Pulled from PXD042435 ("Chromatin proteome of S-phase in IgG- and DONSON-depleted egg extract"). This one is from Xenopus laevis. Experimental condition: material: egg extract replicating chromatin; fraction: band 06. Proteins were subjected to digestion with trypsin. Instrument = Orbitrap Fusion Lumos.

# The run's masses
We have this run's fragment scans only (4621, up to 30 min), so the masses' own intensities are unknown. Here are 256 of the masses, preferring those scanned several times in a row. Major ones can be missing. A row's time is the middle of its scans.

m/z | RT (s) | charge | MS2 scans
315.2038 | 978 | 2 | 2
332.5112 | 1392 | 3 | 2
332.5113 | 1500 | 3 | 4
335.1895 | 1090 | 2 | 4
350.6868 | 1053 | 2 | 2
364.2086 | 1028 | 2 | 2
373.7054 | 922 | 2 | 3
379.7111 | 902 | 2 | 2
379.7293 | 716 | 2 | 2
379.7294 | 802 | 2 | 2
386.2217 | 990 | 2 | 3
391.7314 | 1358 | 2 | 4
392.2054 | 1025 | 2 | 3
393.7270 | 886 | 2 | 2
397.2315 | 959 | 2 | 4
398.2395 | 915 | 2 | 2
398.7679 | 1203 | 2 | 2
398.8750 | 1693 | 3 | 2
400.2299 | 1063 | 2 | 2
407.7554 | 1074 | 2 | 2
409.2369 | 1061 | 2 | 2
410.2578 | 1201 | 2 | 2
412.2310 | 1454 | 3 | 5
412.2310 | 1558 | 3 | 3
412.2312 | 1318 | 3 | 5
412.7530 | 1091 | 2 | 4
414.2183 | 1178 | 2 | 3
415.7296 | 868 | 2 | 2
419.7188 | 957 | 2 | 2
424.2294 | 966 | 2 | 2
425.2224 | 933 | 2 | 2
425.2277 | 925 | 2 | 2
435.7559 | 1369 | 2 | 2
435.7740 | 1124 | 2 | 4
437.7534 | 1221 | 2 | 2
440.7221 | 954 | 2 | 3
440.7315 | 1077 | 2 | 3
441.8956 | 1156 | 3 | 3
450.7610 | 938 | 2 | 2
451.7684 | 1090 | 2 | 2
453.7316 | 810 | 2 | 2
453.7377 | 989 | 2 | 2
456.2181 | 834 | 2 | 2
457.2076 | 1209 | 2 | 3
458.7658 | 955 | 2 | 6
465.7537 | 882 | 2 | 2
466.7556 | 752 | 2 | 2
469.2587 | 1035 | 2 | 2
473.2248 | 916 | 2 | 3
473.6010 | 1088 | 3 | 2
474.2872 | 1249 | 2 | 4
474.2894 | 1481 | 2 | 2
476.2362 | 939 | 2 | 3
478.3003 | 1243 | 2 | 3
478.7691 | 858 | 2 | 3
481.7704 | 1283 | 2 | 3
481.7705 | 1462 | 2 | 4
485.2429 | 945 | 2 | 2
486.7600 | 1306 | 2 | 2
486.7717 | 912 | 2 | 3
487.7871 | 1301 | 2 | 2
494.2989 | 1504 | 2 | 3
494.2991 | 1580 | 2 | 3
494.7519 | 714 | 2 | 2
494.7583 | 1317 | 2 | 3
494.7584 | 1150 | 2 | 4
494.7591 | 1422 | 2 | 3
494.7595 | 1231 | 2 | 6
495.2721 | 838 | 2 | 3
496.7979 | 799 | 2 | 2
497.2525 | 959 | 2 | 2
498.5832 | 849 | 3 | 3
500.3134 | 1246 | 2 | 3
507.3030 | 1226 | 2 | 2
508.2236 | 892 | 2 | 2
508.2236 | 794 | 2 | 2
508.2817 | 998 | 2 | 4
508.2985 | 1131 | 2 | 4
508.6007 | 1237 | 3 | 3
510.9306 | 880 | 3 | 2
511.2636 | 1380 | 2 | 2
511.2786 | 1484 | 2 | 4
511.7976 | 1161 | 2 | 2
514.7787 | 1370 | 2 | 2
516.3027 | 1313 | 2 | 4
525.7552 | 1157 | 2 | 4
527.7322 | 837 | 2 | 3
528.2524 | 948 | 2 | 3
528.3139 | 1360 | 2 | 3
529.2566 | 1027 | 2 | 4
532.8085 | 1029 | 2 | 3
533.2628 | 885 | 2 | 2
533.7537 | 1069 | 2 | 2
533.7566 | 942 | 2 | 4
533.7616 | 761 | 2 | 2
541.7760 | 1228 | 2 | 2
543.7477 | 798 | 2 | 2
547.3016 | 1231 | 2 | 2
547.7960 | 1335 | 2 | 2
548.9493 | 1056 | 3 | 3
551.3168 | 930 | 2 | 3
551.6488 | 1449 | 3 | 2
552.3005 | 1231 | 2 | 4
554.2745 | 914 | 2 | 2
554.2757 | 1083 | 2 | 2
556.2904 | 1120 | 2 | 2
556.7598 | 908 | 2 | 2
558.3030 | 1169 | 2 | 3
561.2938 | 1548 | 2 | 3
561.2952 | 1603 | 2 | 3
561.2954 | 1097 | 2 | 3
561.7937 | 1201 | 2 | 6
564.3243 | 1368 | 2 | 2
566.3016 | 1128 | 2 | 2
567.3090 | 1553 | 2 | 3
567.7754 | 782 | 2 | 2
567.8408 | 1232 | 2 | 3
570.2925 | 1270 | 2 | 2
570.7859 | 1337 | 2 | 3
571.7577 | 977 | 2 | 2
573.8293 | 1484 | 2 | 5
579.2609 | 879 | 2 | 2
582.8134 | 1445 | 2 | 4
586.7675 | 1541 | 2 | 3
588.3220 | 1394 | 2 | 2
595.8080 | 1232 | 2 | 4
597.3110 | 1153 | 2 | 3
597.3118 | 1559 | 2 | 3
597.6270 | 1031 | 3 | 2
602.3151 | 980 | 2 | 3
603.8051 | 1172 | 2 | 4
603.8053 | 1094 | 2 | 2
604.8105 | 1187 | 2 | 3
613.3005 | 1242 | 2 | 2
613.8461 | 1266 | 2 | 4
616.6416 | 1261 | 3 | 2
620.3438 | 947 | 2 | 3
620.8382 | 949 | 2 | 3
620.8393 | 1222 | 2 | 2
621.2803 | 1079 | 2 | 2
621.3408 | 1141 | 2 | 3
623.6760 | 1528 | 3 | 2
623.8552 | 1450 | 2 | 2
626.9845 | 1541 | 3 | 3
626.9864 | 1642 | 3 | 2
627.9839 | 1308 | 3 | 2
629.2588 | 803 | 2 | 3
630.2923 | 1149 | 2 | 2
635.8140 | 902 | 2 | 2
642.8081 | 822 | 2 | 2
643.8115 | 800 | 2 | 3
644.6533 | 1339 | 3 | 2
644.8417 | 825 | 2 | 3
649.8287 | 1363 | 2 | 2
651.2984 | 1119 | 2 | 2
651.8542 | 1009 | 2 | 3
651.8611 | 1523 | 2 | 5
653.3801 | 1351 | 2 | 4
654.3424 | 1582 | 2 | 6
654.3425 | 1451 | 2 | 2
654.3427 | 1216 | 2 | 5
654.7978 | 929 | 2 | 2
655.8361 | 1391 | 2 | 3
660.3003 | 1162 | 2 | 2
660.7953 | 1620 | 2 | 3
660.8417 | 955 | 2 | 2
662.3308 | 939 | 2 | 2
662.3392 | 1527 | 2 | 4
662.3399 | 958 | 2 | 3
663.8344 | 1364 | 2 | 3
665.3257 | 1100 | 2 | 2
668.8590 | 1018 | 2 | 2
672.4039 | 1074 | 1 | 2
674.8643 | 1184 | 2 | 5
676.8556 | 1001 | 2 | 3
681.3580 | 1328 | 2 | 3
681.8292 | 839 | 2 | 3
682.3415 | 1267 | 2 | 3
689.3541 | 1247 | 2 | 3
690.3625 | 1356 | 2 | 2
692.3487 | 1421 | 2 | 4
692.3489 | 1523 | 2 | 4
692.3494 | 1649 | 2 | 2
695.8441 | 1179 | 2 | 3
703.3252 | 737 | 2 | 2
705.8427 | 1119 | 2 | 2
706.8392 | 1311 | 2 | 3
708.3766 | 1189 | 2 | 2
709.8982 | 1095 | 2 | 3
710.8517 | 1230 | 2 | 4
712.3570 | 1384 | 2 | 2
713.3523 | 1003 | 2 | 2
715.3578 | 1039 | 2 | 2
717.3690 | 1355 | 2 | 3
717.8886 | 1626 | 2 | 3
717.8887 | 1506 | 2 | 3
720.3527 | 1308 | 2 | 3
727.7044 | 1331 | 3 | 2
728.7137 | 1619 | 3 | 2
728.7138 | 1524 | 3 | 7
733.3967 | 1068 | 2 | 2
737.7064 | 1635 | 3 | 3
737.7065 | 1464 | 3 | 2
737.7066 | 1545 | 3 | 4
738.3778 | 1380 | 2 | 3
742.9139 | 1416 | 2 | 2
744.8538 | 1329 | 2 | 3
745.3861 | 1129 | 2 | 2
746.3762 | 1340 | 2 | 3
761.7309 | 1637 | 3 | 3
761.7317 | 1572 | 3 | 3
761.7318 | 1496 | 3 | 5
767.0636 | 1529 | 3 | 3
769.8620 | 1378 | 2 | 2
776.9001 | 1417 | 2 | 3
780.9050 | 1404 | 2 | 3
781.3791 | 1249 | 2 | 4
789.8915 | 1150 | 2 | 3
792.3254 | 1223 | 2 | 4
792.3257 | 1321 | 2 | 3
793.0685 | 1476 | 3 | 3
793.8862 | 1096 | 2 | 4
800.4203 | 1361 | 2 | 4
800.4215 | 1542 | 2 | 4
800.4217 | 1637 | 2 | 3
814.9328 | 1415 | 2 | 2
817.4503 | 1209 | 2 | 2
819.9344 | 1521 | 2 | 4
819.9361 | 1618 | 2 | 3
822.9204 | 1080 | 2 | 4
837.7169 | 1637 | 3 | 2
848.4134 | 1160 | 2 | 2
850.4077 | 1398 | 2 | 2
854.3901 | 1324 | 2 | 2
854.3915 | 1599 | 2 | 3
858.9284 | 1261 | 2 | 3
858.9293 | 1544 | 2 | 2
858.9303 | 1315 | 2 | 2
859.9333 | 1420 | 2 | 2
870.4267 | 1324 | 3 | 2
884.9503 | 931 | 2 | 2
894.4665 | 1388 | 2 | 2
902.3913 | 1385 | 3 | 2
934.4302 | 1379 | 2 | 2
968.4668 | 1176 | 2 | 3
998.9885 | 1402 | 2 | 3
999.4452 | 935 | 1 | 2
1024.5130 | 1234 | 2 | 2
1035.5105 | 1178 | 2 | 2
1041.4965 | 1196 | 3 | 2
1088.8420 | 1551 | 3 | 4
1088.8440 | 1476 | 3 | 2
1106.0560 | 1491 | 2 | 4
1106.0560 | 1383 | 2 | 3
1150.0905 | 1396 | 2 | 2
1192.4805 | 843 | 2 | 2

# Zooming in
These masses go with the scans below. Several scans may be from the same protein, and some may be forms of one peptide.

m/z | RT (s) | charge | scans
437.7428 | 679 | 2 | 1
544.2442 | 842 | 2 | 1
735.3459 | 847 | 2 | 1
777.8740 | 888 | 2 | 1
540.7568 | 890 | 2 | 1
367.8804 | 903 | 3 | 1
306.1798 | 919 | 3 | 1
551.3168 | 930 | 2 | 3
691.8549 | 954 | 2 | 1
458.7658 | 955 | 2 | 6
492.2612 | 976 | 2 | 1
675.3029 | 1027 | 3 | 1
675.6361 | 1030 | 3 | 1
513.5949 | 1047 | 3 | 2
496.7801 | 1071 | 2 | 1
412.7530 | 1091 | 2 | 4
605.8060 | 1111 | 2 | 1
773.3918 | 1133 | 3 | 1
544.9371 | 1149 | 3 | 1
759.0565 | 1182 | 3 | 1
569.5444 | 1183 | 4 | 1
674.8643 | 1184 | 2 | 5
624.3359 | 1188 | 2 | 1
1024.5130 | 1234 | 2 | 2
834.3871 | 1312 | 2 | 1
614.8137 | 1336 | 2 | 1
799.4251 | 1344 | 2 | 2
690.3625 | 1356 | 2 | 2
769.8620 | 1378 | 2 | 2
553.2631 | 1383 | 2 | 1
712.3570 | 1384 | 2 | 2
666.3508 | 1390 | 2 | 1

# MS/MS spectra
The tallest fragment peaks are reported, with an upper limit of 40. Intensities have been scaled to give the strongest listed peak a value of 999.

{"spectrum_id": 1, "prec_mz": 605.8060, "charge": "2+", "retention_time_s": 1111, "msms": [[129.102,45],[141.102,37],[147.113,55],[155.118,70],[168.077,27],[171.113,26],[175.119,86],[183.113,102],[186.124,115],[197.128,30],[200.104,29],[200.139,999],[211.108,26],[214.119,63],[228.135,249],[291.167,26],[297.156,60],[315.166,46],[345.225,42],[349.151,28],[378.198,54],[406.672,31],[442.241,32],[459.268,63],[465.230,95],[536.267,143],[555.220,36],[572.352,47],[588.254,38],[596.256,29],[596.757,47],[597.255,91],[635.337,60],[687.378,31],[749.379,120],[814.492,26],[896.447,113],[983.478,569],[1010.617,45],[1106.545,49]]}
Peak assignments: nothing assigned
Peptide: unidentified

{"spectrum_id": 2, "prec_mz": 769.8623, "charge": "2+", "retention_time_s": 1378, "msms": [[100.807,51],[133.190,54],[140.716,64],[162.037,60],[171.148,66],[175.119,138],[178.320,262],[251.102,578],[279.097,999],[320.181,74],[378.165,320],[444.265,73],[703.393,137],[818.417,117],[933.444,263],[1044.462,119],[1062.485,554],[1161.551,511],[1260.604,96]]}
Peak assignments: [(279.097, "b2"), (251.102, "a2"), (1062.485, "y9"), (1161.551, "y10"), (378.165, "b3"), (933.444, "y8"), (175.119, "y1"), (703.393, "y6"), (818.417, "y7")]
Peptide: DYVVEDDVNMAIR
How sure: 99%
Protein: DNA replication licensing factor mcm2 (mcm2, P55861)

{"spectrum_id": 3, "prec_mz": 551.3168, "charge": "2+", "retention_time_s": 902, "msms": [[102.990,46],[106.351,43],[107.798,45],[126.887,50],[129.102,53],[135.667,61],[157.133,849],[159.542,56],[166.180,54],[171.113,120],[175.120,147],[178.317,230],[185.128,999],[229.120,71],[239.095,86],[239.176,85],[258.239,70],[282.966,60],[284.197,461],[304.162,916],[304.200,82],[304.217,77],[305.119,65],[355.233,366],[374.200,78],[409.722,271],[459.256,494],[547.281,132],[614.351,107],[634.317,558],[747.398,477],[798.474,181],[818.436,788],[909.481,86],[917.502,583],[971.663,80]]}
Peak assignments: [(185.128, "b2"), (304.162, "y2"), (157.133, "a2"), (818.436, "y7"), (917.502, "y8"), (634.317, "y5"), (459.256, "y8++"), (747.398, "y6"), (284.197, "b3"), (355.233, "b4"), (409.722, "y7++"), (798.474, "b8"), (175.120, "y1"), (547.281, "y4"), (171.113, "int. VA"), (374.200, "y6++")]
Peptide: AIVALSKDER
How sure: 99%
Protein: DNA replication licensing factor mcm2 (mcm2, P55861)

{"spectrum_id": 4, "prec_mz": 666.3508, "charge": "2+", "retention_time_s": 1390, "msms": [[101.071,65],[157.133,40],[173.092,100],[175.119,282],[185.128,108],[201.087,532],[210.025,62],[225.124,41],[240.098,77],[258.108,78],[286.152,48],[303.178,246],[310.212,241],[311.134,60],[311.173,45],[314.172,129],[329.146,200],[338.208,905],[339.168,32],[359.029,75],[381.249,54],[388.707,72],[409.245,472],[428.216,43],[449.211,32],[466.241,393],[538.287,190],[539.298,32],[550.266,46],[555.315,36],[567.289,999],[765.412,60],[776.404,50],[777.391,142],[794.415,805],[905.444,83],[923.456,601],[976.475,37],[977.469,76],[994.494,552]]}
Peak assignments: [(567.289, "y4"), (338.208, "b3"), (794.415, "y6"), (923.456, "y7"), (994.494, "y8"), (201.087, "int. AE"), (409.245, "b4"), (466.241, "y3"), (175.119, "y1"), (303.178, "y2"), (310.212, "a3"), (329.146, "int. AEQ"), (538.287, "b5"), (777.391, "y6-NH3"), (314.172, "int. IAE"), (185.128, "int. IA"), (173.092, "int. AE-CO"), (905.444, "y7-H2O"), (258.108, "int. EQ"), (240.098, "int. EQ-H2O"), (977.469, "y8-NH3"), (388.707, "y6-H2O++"), (101.071, "Q immonium"), (765.412, "b7"), (311.134, "int. AEQ-H2O"), (381.249, "a4"), (776.404, "y6-H2O"), (286.152, "y2-NH3"), (550.266, "y4-NH3"), (428.216, "int. AEQV"), (225.124, "b2"), (157.133, "int. IA-CO"), (449.211, "y3-NH3")]
Peptide: (pyro)-QLIAEQVTYQR
How sure: 99%
Protein: DNA replication licensing factor mcm2 (mcm2, P55861)

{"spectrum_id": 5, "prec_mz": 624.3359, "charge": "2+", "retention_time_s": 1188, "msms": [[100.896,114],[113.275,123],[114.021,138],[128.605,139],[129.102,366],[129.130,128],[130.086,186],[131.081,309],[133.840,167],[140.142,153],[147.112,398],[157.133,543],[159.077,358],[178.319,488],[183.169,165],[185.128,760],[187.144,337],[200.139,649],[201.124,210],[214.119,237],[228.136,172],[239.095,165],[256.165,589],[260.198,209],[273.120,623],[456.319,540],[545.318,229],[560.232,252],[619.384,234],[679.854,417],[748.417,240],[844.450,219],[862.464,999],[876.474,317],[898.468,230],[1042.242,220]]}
Peak assignments: [(862.464, "y7"), (273.120, "b3"), (456.319, "y4"), (147.112, "y1"), (129.102, "y1-H2O"), (159.077, "b2"), (131.081, "a2"), (748.417, "y6"), (619.384, "y5"), (844.450, "y7-H2O"), (260.198, "y2"), (130.086, "y1-NH3")]
Peptide: SANINEYPVLK
How sure: 99%
Protein: Exportin-2 (cse1l.S, A0A1L8ELC5)

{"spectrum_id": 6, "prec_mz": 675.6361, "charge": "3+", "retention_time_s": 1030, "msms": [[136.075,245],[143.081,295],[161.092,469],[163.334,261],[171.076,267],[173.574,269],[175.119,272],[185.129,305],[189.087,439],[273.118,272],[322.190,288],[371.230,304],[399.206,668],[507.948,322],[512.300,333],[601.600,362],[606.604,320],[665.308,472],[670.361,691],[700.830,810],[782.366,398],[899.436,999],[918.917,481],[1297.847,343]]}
Peak assignments: [(899.436, "y8"), (700.830, "y13++"), (670.361, "y6"), (399.206, "y3"), (665.308, "y12++"), (161.092, "a2"), (189.087, "b2"), (782.366, "y14++"), (512.300, "y4"), (185.129, "int. AL"), (175.119, "y1"), (273.118, "int. TGN"), (171.076, "b2-H2O"), (136.075, "Y immonium")]
Peptide: TSTGNYADDSLNDSALSHR as its M+1 isotope
How sure: 90%
Not ruled out: TSTGN(deam)YADDSLNDSALSHR 5%
Protein: SUN domain-containing protein 1 isoform X1 (sun1.L, A0A1L8EXW2)

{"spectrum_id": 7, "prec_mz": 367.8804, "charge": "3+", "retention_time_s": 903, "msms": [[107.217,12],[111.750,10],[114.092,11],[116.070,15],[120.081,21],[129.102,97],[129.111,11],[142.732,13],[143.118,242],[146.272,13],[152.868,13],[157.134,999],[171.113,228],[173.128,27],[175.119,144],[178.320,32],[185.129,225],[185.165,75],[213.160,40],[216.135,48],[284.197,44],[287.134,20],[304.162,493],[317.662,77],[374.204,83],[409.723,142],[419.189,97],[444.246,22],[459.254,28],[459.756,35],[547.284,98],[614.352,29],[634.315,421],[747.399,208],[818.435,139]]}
The same neutral mass as scan 3, at another charge and at about the same time. Shared peaks include scan 3's y2, y4, y5, y6, y6++, y7, y7++ and y8++.
Peak assignments: [(157.134, "a2"), (304.162, "y2"), (634.315, "y5"), (143.118, "int. VA-CO"), (171.113, "int. VA"), (185.129, "b2"), (747.399, "y6"), (175.119, "y1"), (409.723, "y7++"), (818.435, "y7"), (547.284, "y4"), (419.189, "y3"), (374.204, "y6++"), (317.662, "y5++"), (185.165, "int. IV-CO"), (216.135, "int. SK"), (284.197, "b3"), (213.160, "int. IV"), (459.254, "y8++"), (444.246, "int. LSKD"), (287.134, "y2-NH3")]
Peptide: AIVALSKDER
How sure: 99%
Protein: DNA replication licensing factor mcm2 (mcm2, P55861)

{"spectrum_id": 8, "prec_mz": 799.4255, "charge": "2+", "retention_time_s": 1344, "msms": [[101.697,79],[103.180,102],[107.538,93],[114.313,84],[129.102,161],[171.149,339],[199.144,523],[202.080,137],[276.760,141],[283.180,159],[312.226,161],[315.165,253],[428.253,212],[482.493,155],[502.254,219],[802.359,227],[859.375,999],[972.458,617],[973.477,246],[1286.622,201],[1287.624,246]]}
Peak assignments: [(859.375, "y8"), (972.458, "y9"), (199.144, "b2"), (171.149, "a2"), (315.165, "int. ISN"), (1287.624, "y12 isotope"), (802.359, "y7"), (502.254, "y4"), (428.253, "int. ISNL"), (1286.622, "y12"), (129.102, "y1-H2O"), (312.226, "b3"), (202.080, "int. SN")]
Peptide: VVISNLIGGENPEEK
How sure: 90%
Protein: MGC83495 protein (vwa5a.2.L, Q6IND5)

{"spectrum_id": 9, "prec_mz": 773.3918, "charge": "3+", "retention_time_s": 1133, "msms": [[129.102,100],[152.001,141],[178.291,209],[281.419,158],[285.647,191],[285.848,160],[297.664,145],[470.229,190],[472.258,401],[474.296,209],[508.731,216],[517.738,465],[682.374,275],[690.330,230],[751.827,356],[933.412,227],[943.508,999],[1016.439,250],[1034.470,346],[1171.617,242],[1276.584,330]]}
Peak assignments: [(943.508, "y8"), (517.738, "b9++"), (472.258, "y8++"), (1034.470, "b9"), (1276.584, "b11"), (682.374, "int. PEKDLV"), (1016.439, "b9-H2O"), (1171.617, "y10"), (690.330, "b6"), (933.412, "b8"), (508.731, "b9-H2O++"), (474.296, "y4"), (129.102, "y1-H2O")]
Peptide: NRYGAQQDTIEVPEKDLVDK
How sure: 90%
Protein: DNA replication licensing factor mcm2 (mcm2, P55861)

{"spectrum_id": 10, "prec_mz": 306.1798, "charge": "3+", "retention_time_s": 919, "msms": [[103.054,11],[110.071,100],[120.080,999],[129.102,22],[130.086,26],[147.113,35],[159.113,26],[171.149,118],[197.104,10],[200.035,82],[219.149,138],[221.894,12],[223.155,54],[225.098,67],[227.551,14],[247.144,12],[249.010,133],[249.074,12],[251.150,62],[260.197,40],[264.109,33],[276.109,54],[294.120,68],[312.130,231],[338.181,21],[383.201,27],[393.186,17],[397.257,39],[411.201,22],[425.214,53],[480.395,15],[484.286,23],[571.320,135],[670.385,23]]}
Peak assignments: [(120.080, "F immonium"), (312.130, "int. SSH"), (219.149, "a2"), (571.320, "y5"), (110.071, "H immonium"), (294.120, "int. SSH-H2O"), (225.098, "int. SH"), (251.150, "int. HI"), (223.155, "int. HI-CO"), (425.214, "int. SSHI"), (260.197, "y2"), (397.257, "y3"), (147.113, "y1"), (130.086, "y1-NH3"), (670.385, "y6"), (484.286, "y4"), (411.201, "int. VSSH"), (129.102, "y1-H2O"), (338.181, "int. SHI"), (247.144, "b2"), (197.104, "int. SH-CO")]
Peptide: FVVSSHIK
How sure: 99%
Protein: DNA replication licensing factor mcm2 (mcm2, P55861)

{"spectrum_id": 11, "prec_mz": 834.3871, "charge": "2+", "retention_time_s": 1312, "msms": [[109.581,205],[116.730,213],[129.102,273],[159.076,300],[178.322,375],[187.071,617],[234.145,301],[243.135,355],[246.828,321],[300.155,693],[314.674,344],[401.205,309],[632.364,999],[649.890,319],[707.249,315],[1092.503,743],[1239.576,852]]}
Peak assignments: [(632.364, "y6"), (1239.576, "y11"), (1092.503, "y10"), (300.155, "b3"), (187.071, "b2"), (243.135, "int. LE"), (234.145, "y2"), (159.076, "a2"), (129.102, "y1-H2O")]
Peptide: DALEFSEDEPTSISK
How sure: 90%
Protein: Chromosome alignment maintaining phosphoprotein 1 S homeolog isoform X1 (champ1.S, A0A8J0UHI7)

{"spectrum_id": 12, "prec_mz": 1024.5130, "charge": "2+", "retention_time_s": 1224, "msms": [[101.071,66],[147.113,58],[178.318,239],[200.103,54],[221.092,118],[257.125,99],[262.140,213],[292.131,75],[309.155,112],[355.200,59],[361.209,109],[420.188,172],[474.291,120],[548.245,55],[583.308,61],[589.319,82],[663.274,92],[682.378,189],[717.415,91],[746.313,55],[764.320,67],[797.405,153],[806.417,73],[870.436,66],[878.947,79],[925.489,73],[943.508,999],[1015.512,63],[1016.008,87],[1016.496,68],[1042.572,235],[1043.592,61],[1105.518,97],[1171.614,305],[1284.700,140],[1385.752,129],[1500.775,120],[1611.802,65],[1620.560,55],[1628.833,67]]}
Against scan 9, the neutral mass is about 270.14 Da lighter. Shared peaks include that scan's y4, y8 and y10. Moved by the same mass: scan 9's b6 to 420.188 (b4 here), b8 to 663.274 (b6 here), b9 to 764.320 (b7 here).
Peak assignments: [(943.508, "y8"), (1171.614, "y10"), (1042.572, "y9"), (262.140, "y2"), (682.378, "int. PEKDLV"), (420.188, "b4"), (1284.700, "y11"), (1385.752, "y12"), (474.291, "y4"), (1500.775, "y13"), (221.092, "b2"), (361.209, "y3"), (257.125, "int. QQ"), (1105.518, "b10"), (663.274, "b6"), (717.415, "y6"), (1016.008, "prec-NH3++"), (589.319, "y5"), (878.947, "y15++"), (292.131, "b3"), (806.417, "y14-NH3++"), (925.489, "y8-H2O"), (764.320, "b7"), (1628.833, "y14"), (870.436, "y15-NH3++"), (101.071, "Q immonium"), (1611.802, "y14-NH3"), (1015.512, "prec-H2O++"), (583.308, "int. PEKDL"), (355.200, "int. PEK"), (147.113, "y1"), (548.245, "b5"), (746.313, "b7-H2O"), (200.103, "int. AQ")]
Peptide: YGAQQDTIEVPEKDLVDK
How sure: 99%
Protein: DNA replication licensing factor mcm2 (mcm2, P55861)

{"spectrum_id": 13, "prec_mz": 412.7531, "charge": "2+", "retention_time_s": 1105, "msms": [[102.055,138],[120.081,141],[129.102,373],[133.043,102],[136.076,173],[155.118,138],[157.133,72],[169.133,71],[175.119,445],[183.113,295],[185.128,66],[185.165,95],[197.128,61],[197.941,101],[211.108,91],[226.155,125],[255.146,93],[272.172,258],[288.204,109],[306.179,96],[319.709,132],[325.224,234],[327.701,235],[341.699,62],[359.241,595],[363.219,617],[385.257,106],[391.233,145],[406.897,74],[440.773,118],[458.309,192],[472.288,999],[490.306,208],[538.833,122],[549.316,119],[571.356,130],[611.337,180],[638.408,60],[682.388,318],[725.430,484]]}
Peak assignments: nothing assigned
Peptide: not identified

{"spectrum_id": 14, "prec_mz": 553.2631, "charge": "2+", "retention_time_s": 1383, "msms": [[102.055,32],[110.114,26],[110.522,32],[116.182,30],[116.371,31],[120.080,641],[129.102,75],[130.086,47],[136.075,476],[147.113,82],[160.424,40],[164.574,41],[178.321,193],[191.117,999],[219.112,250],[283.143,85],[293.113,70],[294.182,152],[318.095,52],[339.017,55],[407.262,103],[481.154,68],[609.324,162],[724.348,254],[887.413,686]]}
Peak assignments: [(191.117, "a2"), (887.413, "y7"), (120.080, "F immonium"), (136.075, "Y immonium"), (724.348, "y6"), (219.112, "b2"), (609.324, "y5"), (294.182, "y2"), (407.262, "y3"), (147.113, "y1"), (129.102, "y1-H2O"), (481.154, "int. YDSD"), (318.095, "int. DSD"), (130.086, "y1-NH3")]
Peptide: AFYDSDLFK
How sure: 99%
Protein: DNA replication licensing factor mcm2 (mcm2, P55861)

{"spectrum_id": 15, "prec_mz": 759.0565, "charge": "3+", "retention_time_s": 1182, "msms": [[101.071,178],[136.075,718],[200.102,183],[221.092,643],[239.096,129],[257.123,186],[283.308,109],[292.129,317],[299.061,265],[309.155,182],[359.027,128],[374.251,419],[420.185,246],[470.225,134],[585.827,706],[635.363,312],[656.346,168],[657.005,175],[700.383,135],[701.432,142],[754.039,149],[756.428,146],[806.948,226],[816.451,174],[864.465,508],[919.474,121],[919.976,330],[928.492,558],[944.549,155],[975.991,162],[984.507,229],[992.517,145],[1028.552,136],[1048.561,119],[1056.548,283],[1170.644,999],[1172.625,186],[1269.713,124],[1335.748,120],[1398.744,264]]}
Relative to scan 12, the neutral mass is about 227.14 Da heavier. Shared peaks include scan 12's b2, b3 and b4. Shifted by that mass: scan 12's y1 to 374.251 (y3 here), y4 to 701.432 (y6 here), y5 to 816.451 (y7 here), y6 to 944.549 (y8 here), y8 to 1170.644 (y10 here).
Peak assignments: [(1170.644, "y10"), (136.075, "Y immonium"), (585.827, "y10++"), (221.092, "b2"), (928.492, "y16++"), (864.465, "y15++"), (374.251, "y3"), (919.976, "y16-NH3++"), (292.129, "b3"), (635.363, "y11++"), (1056.548, "y19++"), (1398.744, "y12"), (420.185, "b4"), (806.948, "y14++"), (257.123, "int. QQ"), (200.102, "int. AQ"), (101.071, "Q immonium"), (816.451, "y7"), (944.549, "y8"), (756.428, "y13++"), (992.517, "y17++"), (701.432, "y6"), (470.225, "int. PEKD"), (1269.713, "y11")]
Peptide: YGAQQDTIEVPEKDLVDKAR
How sure: 99%
Protein: DNA replication licensing factor mcm2 (mcm2, P55861)

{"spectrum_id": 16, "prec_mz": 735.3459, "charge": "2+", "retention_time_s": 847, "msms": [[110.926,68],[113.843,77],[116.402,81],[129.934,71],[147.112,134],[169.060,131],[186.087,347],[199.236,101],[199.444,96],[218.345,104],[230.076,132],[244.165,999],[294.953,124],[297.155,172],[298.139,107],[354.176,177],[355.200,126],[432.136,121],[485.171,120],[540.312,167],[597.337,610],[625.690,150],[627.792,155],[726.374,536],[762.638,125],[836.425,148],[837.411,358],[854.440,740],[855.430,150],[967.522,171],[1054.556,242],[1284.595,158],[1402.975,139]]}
Peak assignments: [(244.165, "y2"), (854.440, "y8"), (597.337, "y6"), (726.374, "y7"), (837.411, "y8-NH3"), (186.087, "b2"), (1054.556, "y10"), (354.176, "int. GPAQ"), (297.155, "int. PAQ"), (967.522, "y9"), (540.312, "y5"), (1284.595, "y12"), (836.425, "y8-H2O"), (147.112, "y1"), (230.076, "int. ND"), (169.060, "b2-NH3"), (355.200, "y3-NH3"), (432.136, "int. NDDS"), (485.171, "b5-H2O")]
Peptide: ANDDSIQEGPAQPK
How sure: 99%
Protein: Inner centromere protein B (incenp-b, Q32N93)

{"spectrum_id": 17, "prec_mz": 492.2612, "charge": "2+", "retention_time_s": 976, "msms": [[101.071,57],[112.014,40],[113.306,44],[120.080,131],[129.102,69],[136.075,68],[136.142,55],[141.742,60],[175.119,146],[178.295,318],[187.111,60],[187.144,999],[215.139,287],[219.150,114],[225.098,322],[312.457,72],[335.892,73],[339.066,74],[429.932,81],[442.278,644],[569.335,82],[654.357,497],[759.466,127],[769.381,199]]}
Peak assignments: [(187.144, "a2"), (442.278, "y4"), (654.357, "y6"), (215.139, "b2"), (769.381, "y7"), (175.119, "y1")]
Peptide: TLDPDPAVR
How sure: 99%
Protein: Exportin-2 (cse1l.S, A0A1L8ELC5)

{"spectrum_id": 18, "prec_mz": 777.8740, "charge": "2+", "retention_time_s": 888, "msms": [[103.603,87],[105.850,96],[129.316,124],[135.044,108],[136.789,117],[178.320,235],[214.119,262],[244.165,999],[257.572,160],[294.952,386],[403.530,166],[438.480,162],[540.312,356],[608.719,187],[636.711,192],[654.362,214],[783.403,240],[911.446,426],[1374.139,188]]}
Peak assignments: [(244.165, "y2"), (911.446, "y8"), (540.312, "y5"), (214.119, "b2"), (783.403, "y7"), (654.362, "y6")]
Peptide: VNDDSIQENPAQPK
How sure: 90%
Protein: a variant or close relative of Inner centromere protein B (incenp-b, Q32N93)

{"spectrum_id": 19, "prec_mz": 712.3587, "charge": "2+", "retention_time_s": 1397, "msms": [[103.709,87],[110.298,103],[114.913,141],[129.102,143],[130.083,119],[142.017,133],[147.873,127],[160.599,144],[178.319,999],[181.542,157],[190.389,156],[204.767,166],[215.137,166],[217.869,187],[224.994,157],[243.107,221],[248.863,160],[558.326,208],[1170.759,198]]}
Peak assignments: [(243.107, "b2"), (558.326, "y6"), (129.102, "y1-H2O")]
Peptide: NQFLMMTPGSIGK
How sure: 60%
Protein: Inner centromere protein B (incenp-b, Q32N93), if the peptide is right

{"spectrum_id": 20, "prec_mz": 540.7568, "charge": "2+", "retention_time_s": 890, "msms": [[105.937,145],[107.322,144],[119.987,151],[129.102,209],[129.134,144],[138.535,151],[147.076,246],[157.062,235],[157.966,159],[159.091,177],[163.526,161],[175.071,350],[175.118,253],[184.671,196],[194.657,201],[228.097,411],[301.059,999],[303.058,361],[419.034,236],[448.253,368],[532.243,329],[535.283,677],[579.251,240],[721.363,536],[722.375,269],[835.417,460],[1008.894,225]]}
Peak assignments: [(535.283, "y5"), (721.363, "y6"), (835.417, "y7"), (228.097, "b3-H2O"), (448.253, "y4"), (175.071, "b2"), (532.243, "prec-NH3++"), (175.118, "y1"), (147.076, "a2"), (157.062, "b2-H2O"), (159.091, "W immonium")]
Peptide: SSANWSSSVR
How sure: 99%
Protein: Inner centromere protein B (incenp-b, Q32N93)

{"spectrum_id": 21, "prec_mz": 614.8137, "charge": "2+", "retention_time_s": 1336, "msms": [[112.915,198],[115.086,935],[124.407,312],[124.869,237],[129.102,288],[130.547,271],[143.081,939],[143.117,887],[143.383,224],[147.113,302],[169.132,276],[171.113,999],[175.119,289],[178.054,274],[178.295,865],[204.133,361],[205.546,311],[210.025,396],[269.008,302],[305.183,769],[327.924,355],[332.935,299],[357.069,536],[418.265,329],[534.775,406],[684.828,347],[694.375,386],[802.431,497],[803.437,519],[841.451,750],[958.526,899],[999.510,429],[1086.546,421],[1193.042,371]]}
Peak assignments: [(143.081, "b2"), (115.086, "a2"), (305.183, "y3"), (841.451, "y7"), (999.510, "y9"), (1086.546, "y10"), (534.775, "y10-H2O++"), (694.375, "y6"), (204.133, "y2"), (418.265, "y4"), (147.113, "y1"), (129.102, "y1-H2O")]
Peptide: AASGTFEFITGK
How sure: 99%
Protein: MGC83495 protein (vwa5a.2.L, Q6IND5)

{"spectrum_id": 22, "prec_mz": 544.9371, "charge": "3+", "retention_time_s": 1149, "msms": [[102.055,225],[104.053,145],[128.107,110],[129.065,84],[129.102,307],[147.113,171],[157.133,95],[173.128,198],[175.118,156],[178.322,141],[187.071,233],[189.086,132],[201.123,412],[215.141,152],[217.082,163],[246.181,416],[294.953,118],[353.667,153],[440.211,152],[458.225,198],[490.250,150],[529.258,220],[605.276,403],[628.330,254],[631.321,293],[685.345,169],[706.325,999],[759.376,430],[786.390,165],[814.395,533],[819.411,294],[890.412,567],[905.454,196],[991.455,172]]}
Peak assignments: [(706.325, "y6"), (814.395, "b8"), (246.181, "y2"), (605.276, "y5"), (129.102, "y1-H2O"), (819.411, "y7"), (628.330, "b6"), (187.071, "int. GE"), (102.055, "E immonium"), (529.258, "b5"), (458.225, "b4"), (147.113, "y1"), (685.345, "b7"), (217.082, "int. TD"), (353.667, "y6++"), (440.211, "b4-H2O"), (215.141, "int. LT"), (490.250, "y4"), (189.086, "int. TD-CO")]
Peptide: DDKVAVGELTDEDVK
How sure: 99%
Protein: DNA replication licensing factor mcm2 (mcm2, P55861)

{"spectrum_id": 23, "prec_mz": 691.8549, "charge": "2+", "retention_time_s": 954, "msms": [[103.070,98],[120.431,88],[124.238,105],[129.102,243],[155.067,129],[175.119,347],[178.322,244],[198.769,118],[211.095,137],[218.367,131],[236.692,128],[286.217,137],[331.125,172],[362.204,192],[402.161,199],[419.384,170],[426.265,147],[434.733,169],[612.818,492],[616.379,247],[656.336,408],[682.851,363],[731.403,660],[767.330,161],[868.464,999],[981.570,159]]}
Peak assignments: [(868.464, "y7"), (731.403, "y6"), (612.818, "y11++"), (656.336, "y12++"), (682.851, "prec-H2O++"), (175.119, "y1"), (616.379, "y5"), (402.161, "b5"), (331.125, "int. DQS"), (434.733, "y7++"), (767.330, "b8")]
Peptide: ASGGEIHDQSLLR
How sure: 99%
Protein: SUN domain-containing protein 1 isoform X1 (sun1.L, A0A1L8EXW2)

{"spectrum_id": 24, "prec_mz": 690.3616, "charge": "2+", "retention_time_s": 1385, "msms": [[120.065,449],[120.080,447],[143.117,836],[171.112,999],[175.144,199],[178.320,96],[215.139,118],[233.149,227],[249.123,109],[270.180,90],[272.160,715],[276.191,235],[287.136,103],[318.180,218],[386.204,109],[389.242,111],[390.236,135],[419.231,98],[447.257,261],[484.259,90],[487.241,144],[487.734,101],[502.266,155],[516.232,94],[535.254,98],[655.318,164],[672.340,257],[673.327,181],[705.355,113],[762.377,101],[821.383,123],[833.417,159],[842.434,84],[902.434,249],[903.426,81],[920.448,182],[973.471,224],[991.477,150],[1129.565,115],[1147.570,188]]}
Peak assignments: [(171.112, "b2"), (143.117, "a2"), (272.160, "y3-H2O"), (120.065, "y1"), (120.080, "F immonium"), (902.434, "b10-H2O"), (233.149, "y2"), (973.471, "b11-H2O"), (318.180, "b3"), (1147.570, "b13"), (920.448, "b10"), (833.417, "b9"), (502.266, "b5-H2O"), (991.477, "b11"), (215.139, "y2-H2O"), (1129.565, "b13-H2O"), (705.355, "b7"), (389.242, "y4"), (249.123, "int. FT"), (287.136, "int. TGQ"), (762.377, "b8"), (419.231, "b4"), (270.180, "int. VGL"), (842.434, "y10-H2O"), (903.426, "b10-NH3")]
Peptide: AVFTTGQGASAVGLT
How sure: 99%
Protein: DNA replication licensing factor mcm2 (mcm2, P55861)

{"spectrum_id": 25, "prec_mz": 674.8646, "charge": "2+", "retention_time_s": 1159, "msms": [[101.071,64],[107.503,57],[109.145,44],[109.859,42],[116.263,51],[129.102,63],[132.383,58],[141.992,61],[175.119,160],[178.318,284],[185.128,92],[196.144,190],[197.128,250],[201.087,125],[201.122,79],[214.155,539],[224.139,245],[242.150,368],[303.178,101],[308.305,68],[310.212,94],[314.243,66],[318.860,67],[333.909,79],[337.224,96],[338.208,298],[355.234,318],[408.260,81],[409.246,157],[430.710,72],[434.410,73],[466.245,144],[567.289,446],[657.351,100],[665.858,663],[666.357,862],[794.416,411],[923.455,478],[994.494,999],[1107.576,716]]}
Relative to scan 4, the neutral mass is about 17.03 Da heavier. Recurring here: that scan's y1, y2, y3, y4, y6, y7 and y8. Moved by the same mass: that scan's b2 to 242.150, b3 to 355.234.
Peak assignments: [(994.494, "y8"), (666.357, "y5"), (1107.576, "y9"), (665.858, "prec-H2O++"), (214.155, "a2"), (923.455, "y7"), (567.289, "y4"), (794.416, "y6"), (242.150, "b2"), (355.234, "b3"), (338.208, "b3-NH3"), (224.139, "b2-H2O"), (175.119, "y1"), (409.246, "b4-NH3"), (466.245, "y3"), (201.087, "int. AE"), (303.178, "y2"), (337.224, "b3-H2O"), (185.128, "int. IA"), (408.260, "b4-H2O"), (201.122, "int. VT"), (101.071, "a1")]
Peptide: QLIAEQVTYQR
How sure: 99%
Protein: DNA replication licensing factor mcm2 (mcm2, P55861)

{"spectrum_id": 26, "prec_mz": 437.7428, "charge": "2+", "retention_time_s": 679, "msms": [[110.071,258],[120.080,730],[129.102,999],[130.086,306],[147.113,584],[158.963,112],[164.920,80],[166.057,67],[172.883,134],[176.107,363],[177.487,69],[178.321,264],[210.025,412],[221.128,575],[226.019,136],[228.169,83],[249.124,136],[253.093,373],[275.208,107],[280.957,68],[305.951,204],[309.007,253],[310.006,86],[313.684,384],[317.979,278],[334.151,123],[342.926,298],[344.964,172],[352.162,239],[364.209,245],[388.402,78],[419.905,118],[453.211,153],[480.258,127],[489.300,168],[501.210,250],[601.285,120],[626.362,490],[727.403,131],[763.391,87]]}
Peak assignments: [(129.102, "y1-H2O"), (120.080, "F immonium"), (147.113, "y1"), (221.128, "a2"), (626.362, "y5"), (313.684, "y5++"), (253.093, "int. HD"), (130.086, "y1-NH3"), (110.071, "H immonium"), (501.210, "b4"), (364.209, "y6++"), (352.162, "int. HDV"), (489.300, "y4"), (453.211, "int. THDV"), (249.124, "b2"), (727.403, "y6"), (480.258, "int. HDVK"), (275.208, "y2"), (228.169, "int. VK")]
Peptide: FTHDVKK
How sure: 95%
Protein: DNA replication licensing factor mcm2 (mcm2, P55861)

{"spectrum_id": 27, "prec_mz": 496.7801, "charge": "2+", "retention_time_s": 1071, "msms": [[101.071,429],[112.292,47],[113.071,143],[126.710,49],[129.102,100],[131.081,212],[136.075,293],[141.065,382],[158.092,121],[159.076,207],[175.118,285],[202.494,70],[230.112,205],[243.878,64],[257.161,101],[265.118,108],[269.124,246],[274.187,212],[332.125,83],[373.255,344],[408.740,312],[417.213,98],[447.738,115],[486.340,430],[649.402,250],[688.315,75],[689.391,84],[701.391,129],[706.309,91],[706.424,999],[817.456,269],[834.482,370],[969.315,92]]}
Peak assignments: [(706.424, "y6"), (486.340, "y4"), (101.071, "Q immonium"), (141.065, "b2-H2O"), (834.482, "y7"), (373.255, "y3"), (136.075, "Y immonium"), (175.118, "y1"), (817.456, "y7-NH3"), (649.402, "y5"), (269.124, "b3-H2O"), (274.187, "y2"), (131.081, "a2"), (159.076, "b2"), (230.112, "int. TQ"), (158.092, "y1-NH3"), (257.161, "y2-NH3"), (689.391, "y6-NH3")]
Peptide: GTQGYLVVR
How sure: 99%
Protein: SUN domain-containing protein 1 isoform X1 (sun1.L, A0A1L8EXW2)

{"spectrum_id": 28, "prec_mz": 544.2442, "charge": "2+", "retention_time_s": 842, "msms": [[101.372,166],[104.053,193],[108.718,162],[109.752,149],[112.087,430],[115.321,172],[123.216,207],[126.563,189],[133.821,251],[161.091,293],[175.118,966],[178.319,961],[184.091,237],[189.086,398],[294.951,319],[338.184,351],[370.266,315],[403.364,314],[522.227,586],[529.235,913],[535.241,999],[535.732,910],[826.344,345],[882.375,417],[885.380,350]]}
Peak assignments: nothing assigned
Peptide: no confident match

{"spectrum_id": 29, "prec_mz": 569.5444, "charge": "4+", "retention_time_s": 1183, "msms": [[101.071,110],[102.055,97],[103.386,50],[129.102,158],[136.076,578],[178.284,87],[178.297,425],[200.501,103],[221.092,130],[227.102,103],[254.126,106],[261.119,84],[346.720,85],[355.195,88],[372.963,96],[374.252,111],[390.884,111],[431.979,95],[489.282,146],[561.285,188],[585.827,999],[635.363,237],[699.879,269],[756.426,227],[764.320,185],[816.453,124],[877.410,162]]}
The same neutral mass as scan 15, at another charge and at about the same time. Recurring here: scan 15's b2, y3, y7, y10++, y11++ and y13++.
Peak assignments: [(585.827, "y10++"), (136.076, "Y immonium"), (699.879, "y12++"), (635.363, "y11++"), (756.426, "y13++"), (764.320, "b7"), (877.410, "b8"), (489.282, "y4"), (221.092, "b2"), (816.453, "y7"), (374.252, "y3"), (390.884, "y10+++"), (101.071, "Q immonium"), (227.102, "int. PE"), (102.055, "E immonium"), (355.195, "int. PEK")]
Peptide: YGAQQDTIEVPEKDLVDKAR
How sure: 90%
Protein: DNA replication licensing factor mcm2 (mcm2, P55861)

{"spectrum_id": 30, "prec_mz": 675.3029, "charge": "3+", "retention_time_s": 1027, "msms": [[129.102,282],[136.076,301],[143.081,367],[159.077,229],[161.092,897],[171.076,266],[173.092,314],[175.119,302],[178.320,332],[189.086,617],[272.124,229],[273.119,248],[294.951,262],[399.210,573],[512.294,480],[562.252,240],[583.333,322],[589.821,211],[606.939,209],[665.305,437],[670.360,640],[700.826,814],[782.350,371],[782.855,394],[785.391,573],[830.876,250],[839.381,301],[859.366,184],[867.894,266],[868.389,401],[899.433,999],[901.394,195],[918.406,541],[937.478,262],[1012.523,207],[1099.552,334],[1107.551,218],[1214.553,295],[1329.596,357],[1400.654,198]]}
Peak assignments: [(899.433, "y8"), (161.092, "a2"), (700.826, "y13++"), (670.360, "y6"), (189.086, "b2"), (785.391, "y7"), (399.210, "y3"), (918.406, "y17++"), (512.294, "y4"), (665.305, "y12++"), (868.389, "y16++ isotope"), (782.855, "y14++ isotope"), (782.350, "y14++"), (1329.596, "y12"), (1099.552, "y10"), (583.333, "y5"), (175.119, "y1"), (839.381, "y15++"), (136.076, "Y immonium"), (1214.553, "y11"), (171.076, "b2-H2O"), (867.894, "y16++"), (830.876, "y15-NH3++"), (273.119, "int. TGN"), (159.077, "int. TG"), (272.124, "b3-H2O"), (1012.523, "y9"), (1400.654, "y13"), (859.366, "y16-NH3++")]
Peptide: TSTGNYADDSLNDSALSHR
How sure: 99%
Protein: SUN domain-containing protein 1 isoform X1 (sun1.L, A0A1L8EXW2)

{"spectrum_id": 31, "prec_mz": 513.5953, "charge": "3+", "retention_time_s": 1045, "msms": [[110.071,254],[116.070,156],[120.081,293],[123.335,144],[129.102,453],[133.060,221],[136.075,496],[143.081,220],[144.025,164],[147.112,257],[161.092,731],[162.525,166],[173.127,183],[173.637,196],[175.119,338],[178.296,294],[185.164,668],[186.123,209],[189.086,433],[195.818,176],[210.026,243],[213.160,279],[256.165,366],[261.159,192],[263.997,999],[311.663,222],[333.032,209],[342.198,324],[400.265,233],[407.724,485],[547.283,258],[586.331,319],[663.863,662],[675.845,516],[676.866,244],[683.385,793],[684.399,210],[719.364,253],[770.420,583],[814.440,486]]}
Peak assignments: [(683.385, "y6"), (161.092, "a2"), (770.420, "y7"), (675.845, "y12++"), (189.086, "b2"), (175.119, "y1"), (342.198, "y6++"), (586.331, "y5"), (547.283, "y9++"), (110.071, "H immonium"), (719.364, "y13++")]
Peptide: TSSAVWHSPPLSNR
How sure: 99%
Protein: Inner centromere protein B (incenp-b, Q32N93)

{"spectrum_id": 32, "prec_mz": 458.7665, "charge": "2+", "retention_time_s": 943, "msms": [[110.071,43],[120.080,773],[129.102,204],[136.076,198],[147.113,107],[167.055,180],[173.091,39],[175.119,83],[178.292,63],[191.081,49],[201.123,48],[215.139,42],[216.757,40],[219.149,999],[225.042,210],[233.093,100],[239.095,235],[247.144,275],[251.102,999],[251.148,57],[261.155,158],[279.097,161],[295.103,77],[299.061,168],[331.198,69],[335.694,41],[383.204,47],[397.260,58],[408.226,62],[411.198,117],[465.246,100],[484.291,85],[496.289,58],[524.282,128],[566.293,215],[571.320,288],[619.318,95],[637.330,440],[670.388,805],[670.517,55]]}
Same neutral mass as scan 10, in a different charge state and at about the same time. Shared peaks include that scan's b2, y1, y3, y4, y5 and y6.
Peak assignments: [(219.149, "a2"), (670.388, "y6"), (120.080, "F immonium"), (571.320, "y5"), (247.144, "b2"), (129.102, "y1-H2O"), (411.198, "int. VSSH"), (147.113, "y1"), (484.291, "y4"), (397.260, "y3"), (110.071, "H immonium"), (335.694, "y6++")]
Peptide: FVVSSHIK
How sure: 98%
Protein: DNA replication licensing factor mcm2 (mcm2, P55861)

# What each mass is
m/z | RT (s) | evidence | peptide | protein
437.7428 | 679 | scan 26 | FTHDVKK | mcm2
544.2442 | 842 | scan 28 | no label | -
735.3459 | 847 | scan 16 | ANDDSIQEGPAQPK | incenp-b
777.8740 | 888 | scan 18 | VNDDSIQENPAQPK | a variant or close relative of incenp-b
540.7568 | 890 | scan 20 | SSANWSSSVR | incenp-b
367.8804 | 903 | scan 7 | AIVALSKDER | mcm2
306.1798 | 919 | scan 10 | FVVSSHIK | mcm2
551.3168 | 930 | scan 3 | AIVALSKDER | mcm2
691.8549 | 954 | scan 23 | ASGGEIHDQSLLR | sun1.L
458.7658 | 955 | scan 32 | FVVSSHIK | mcm2
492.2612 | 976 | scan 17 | TLDPDPAVR | cse1l.S
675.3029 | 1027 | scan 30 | TSTGNYADDSLNDSALSHR | sun1.L
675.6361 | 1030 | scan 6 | TSTGNYADDSLNDSALSHR as its M+1 isotope | sun1.L
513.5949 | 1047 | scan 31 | TSSAVWHSPPLSNR | incenp-b
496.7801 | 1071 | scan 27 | GTQGYLVVR | sun1.L
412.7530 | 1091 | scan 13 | no label | -
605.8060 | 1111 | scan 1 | no label | -
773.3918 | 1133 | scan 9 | NRYGAQQDTIEVPEKDLVDK | mcm2
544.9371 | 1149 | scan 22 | DDKVAVGELTDEDVK | mcm2
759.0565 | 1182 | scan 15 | YGAQQDTIEVPEKDLVDKAR | mcm2
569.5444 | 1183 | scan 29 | YGAQQDTIEVPEKDLVDKAR | mcm2
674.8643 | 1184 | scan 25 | QLIAEQVTYQR | mcm2
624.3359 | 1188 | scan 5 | SANINEYPVLK | cse1l.S
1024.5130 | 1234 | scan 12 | YGAQQDTIEVPEKDLVDK | mcm2
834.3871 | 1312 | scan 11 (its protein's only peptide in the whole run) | DALEFSEDEPTSISK | champ1.S (rests on one peptide)
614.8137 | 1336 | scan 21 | AASGTFEFITGK | vwa5a.2.L
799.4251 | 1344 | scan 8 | VVISNLIGGENPEEK | vwa5a.2.L
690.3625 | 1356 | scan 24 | AVFTTGQGASAVGLT | mcm2
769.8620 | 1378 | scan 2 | DYVVEDDVNMAIR | mcm2
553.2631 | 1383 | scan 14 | AFYDSDLFK | mcm2
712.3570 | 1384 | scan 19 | NQFLMMTPGSIGK (uncertain) | incenp-b, if the peptide is right
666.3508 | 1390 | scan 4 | (pyro)-QLIAEQVTYQR | mcm2

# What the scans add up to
- Scans 2, 3, 4, 7, 9, 10, 12, 14, 15, 22, 24, 25, 26, 29 and 32: 11 peptides of DNA replication licensing factor mcm2 (mcm2, P55861). These scans cover residues 433-457, 528-542, 663-670, 766-778, 820-852, 861-869 and 873-879 of its 886 residues.
- Scans 5 and 17: 2 peptides of Exportin-2 (cse1l.S, A0A1L8ELC5). These scans cover residues 18-26 and 471-481 of its 971 residues.
- Scans 6, 23, 27 and 30: 3 peptides of SUN domain-containing protein 1 isoform X1 (sun1.L, A0A1L8EXW2). These scans cover residues 60-78, 618-630 and 828-836 of its 939 residues.
- Scans 8 and 21: 2 peptides of MGC83495 protein (vwa5a.2.L, Q6IND5). These scans cover residues 435-446 and 550-564 of its 861 residues.
- Scans 16, 18, 20 and 31: 4 peptides of Inner centromere protein B (incenp-b, Q32N93) or of its close relatives. Scan 19 may belong here too.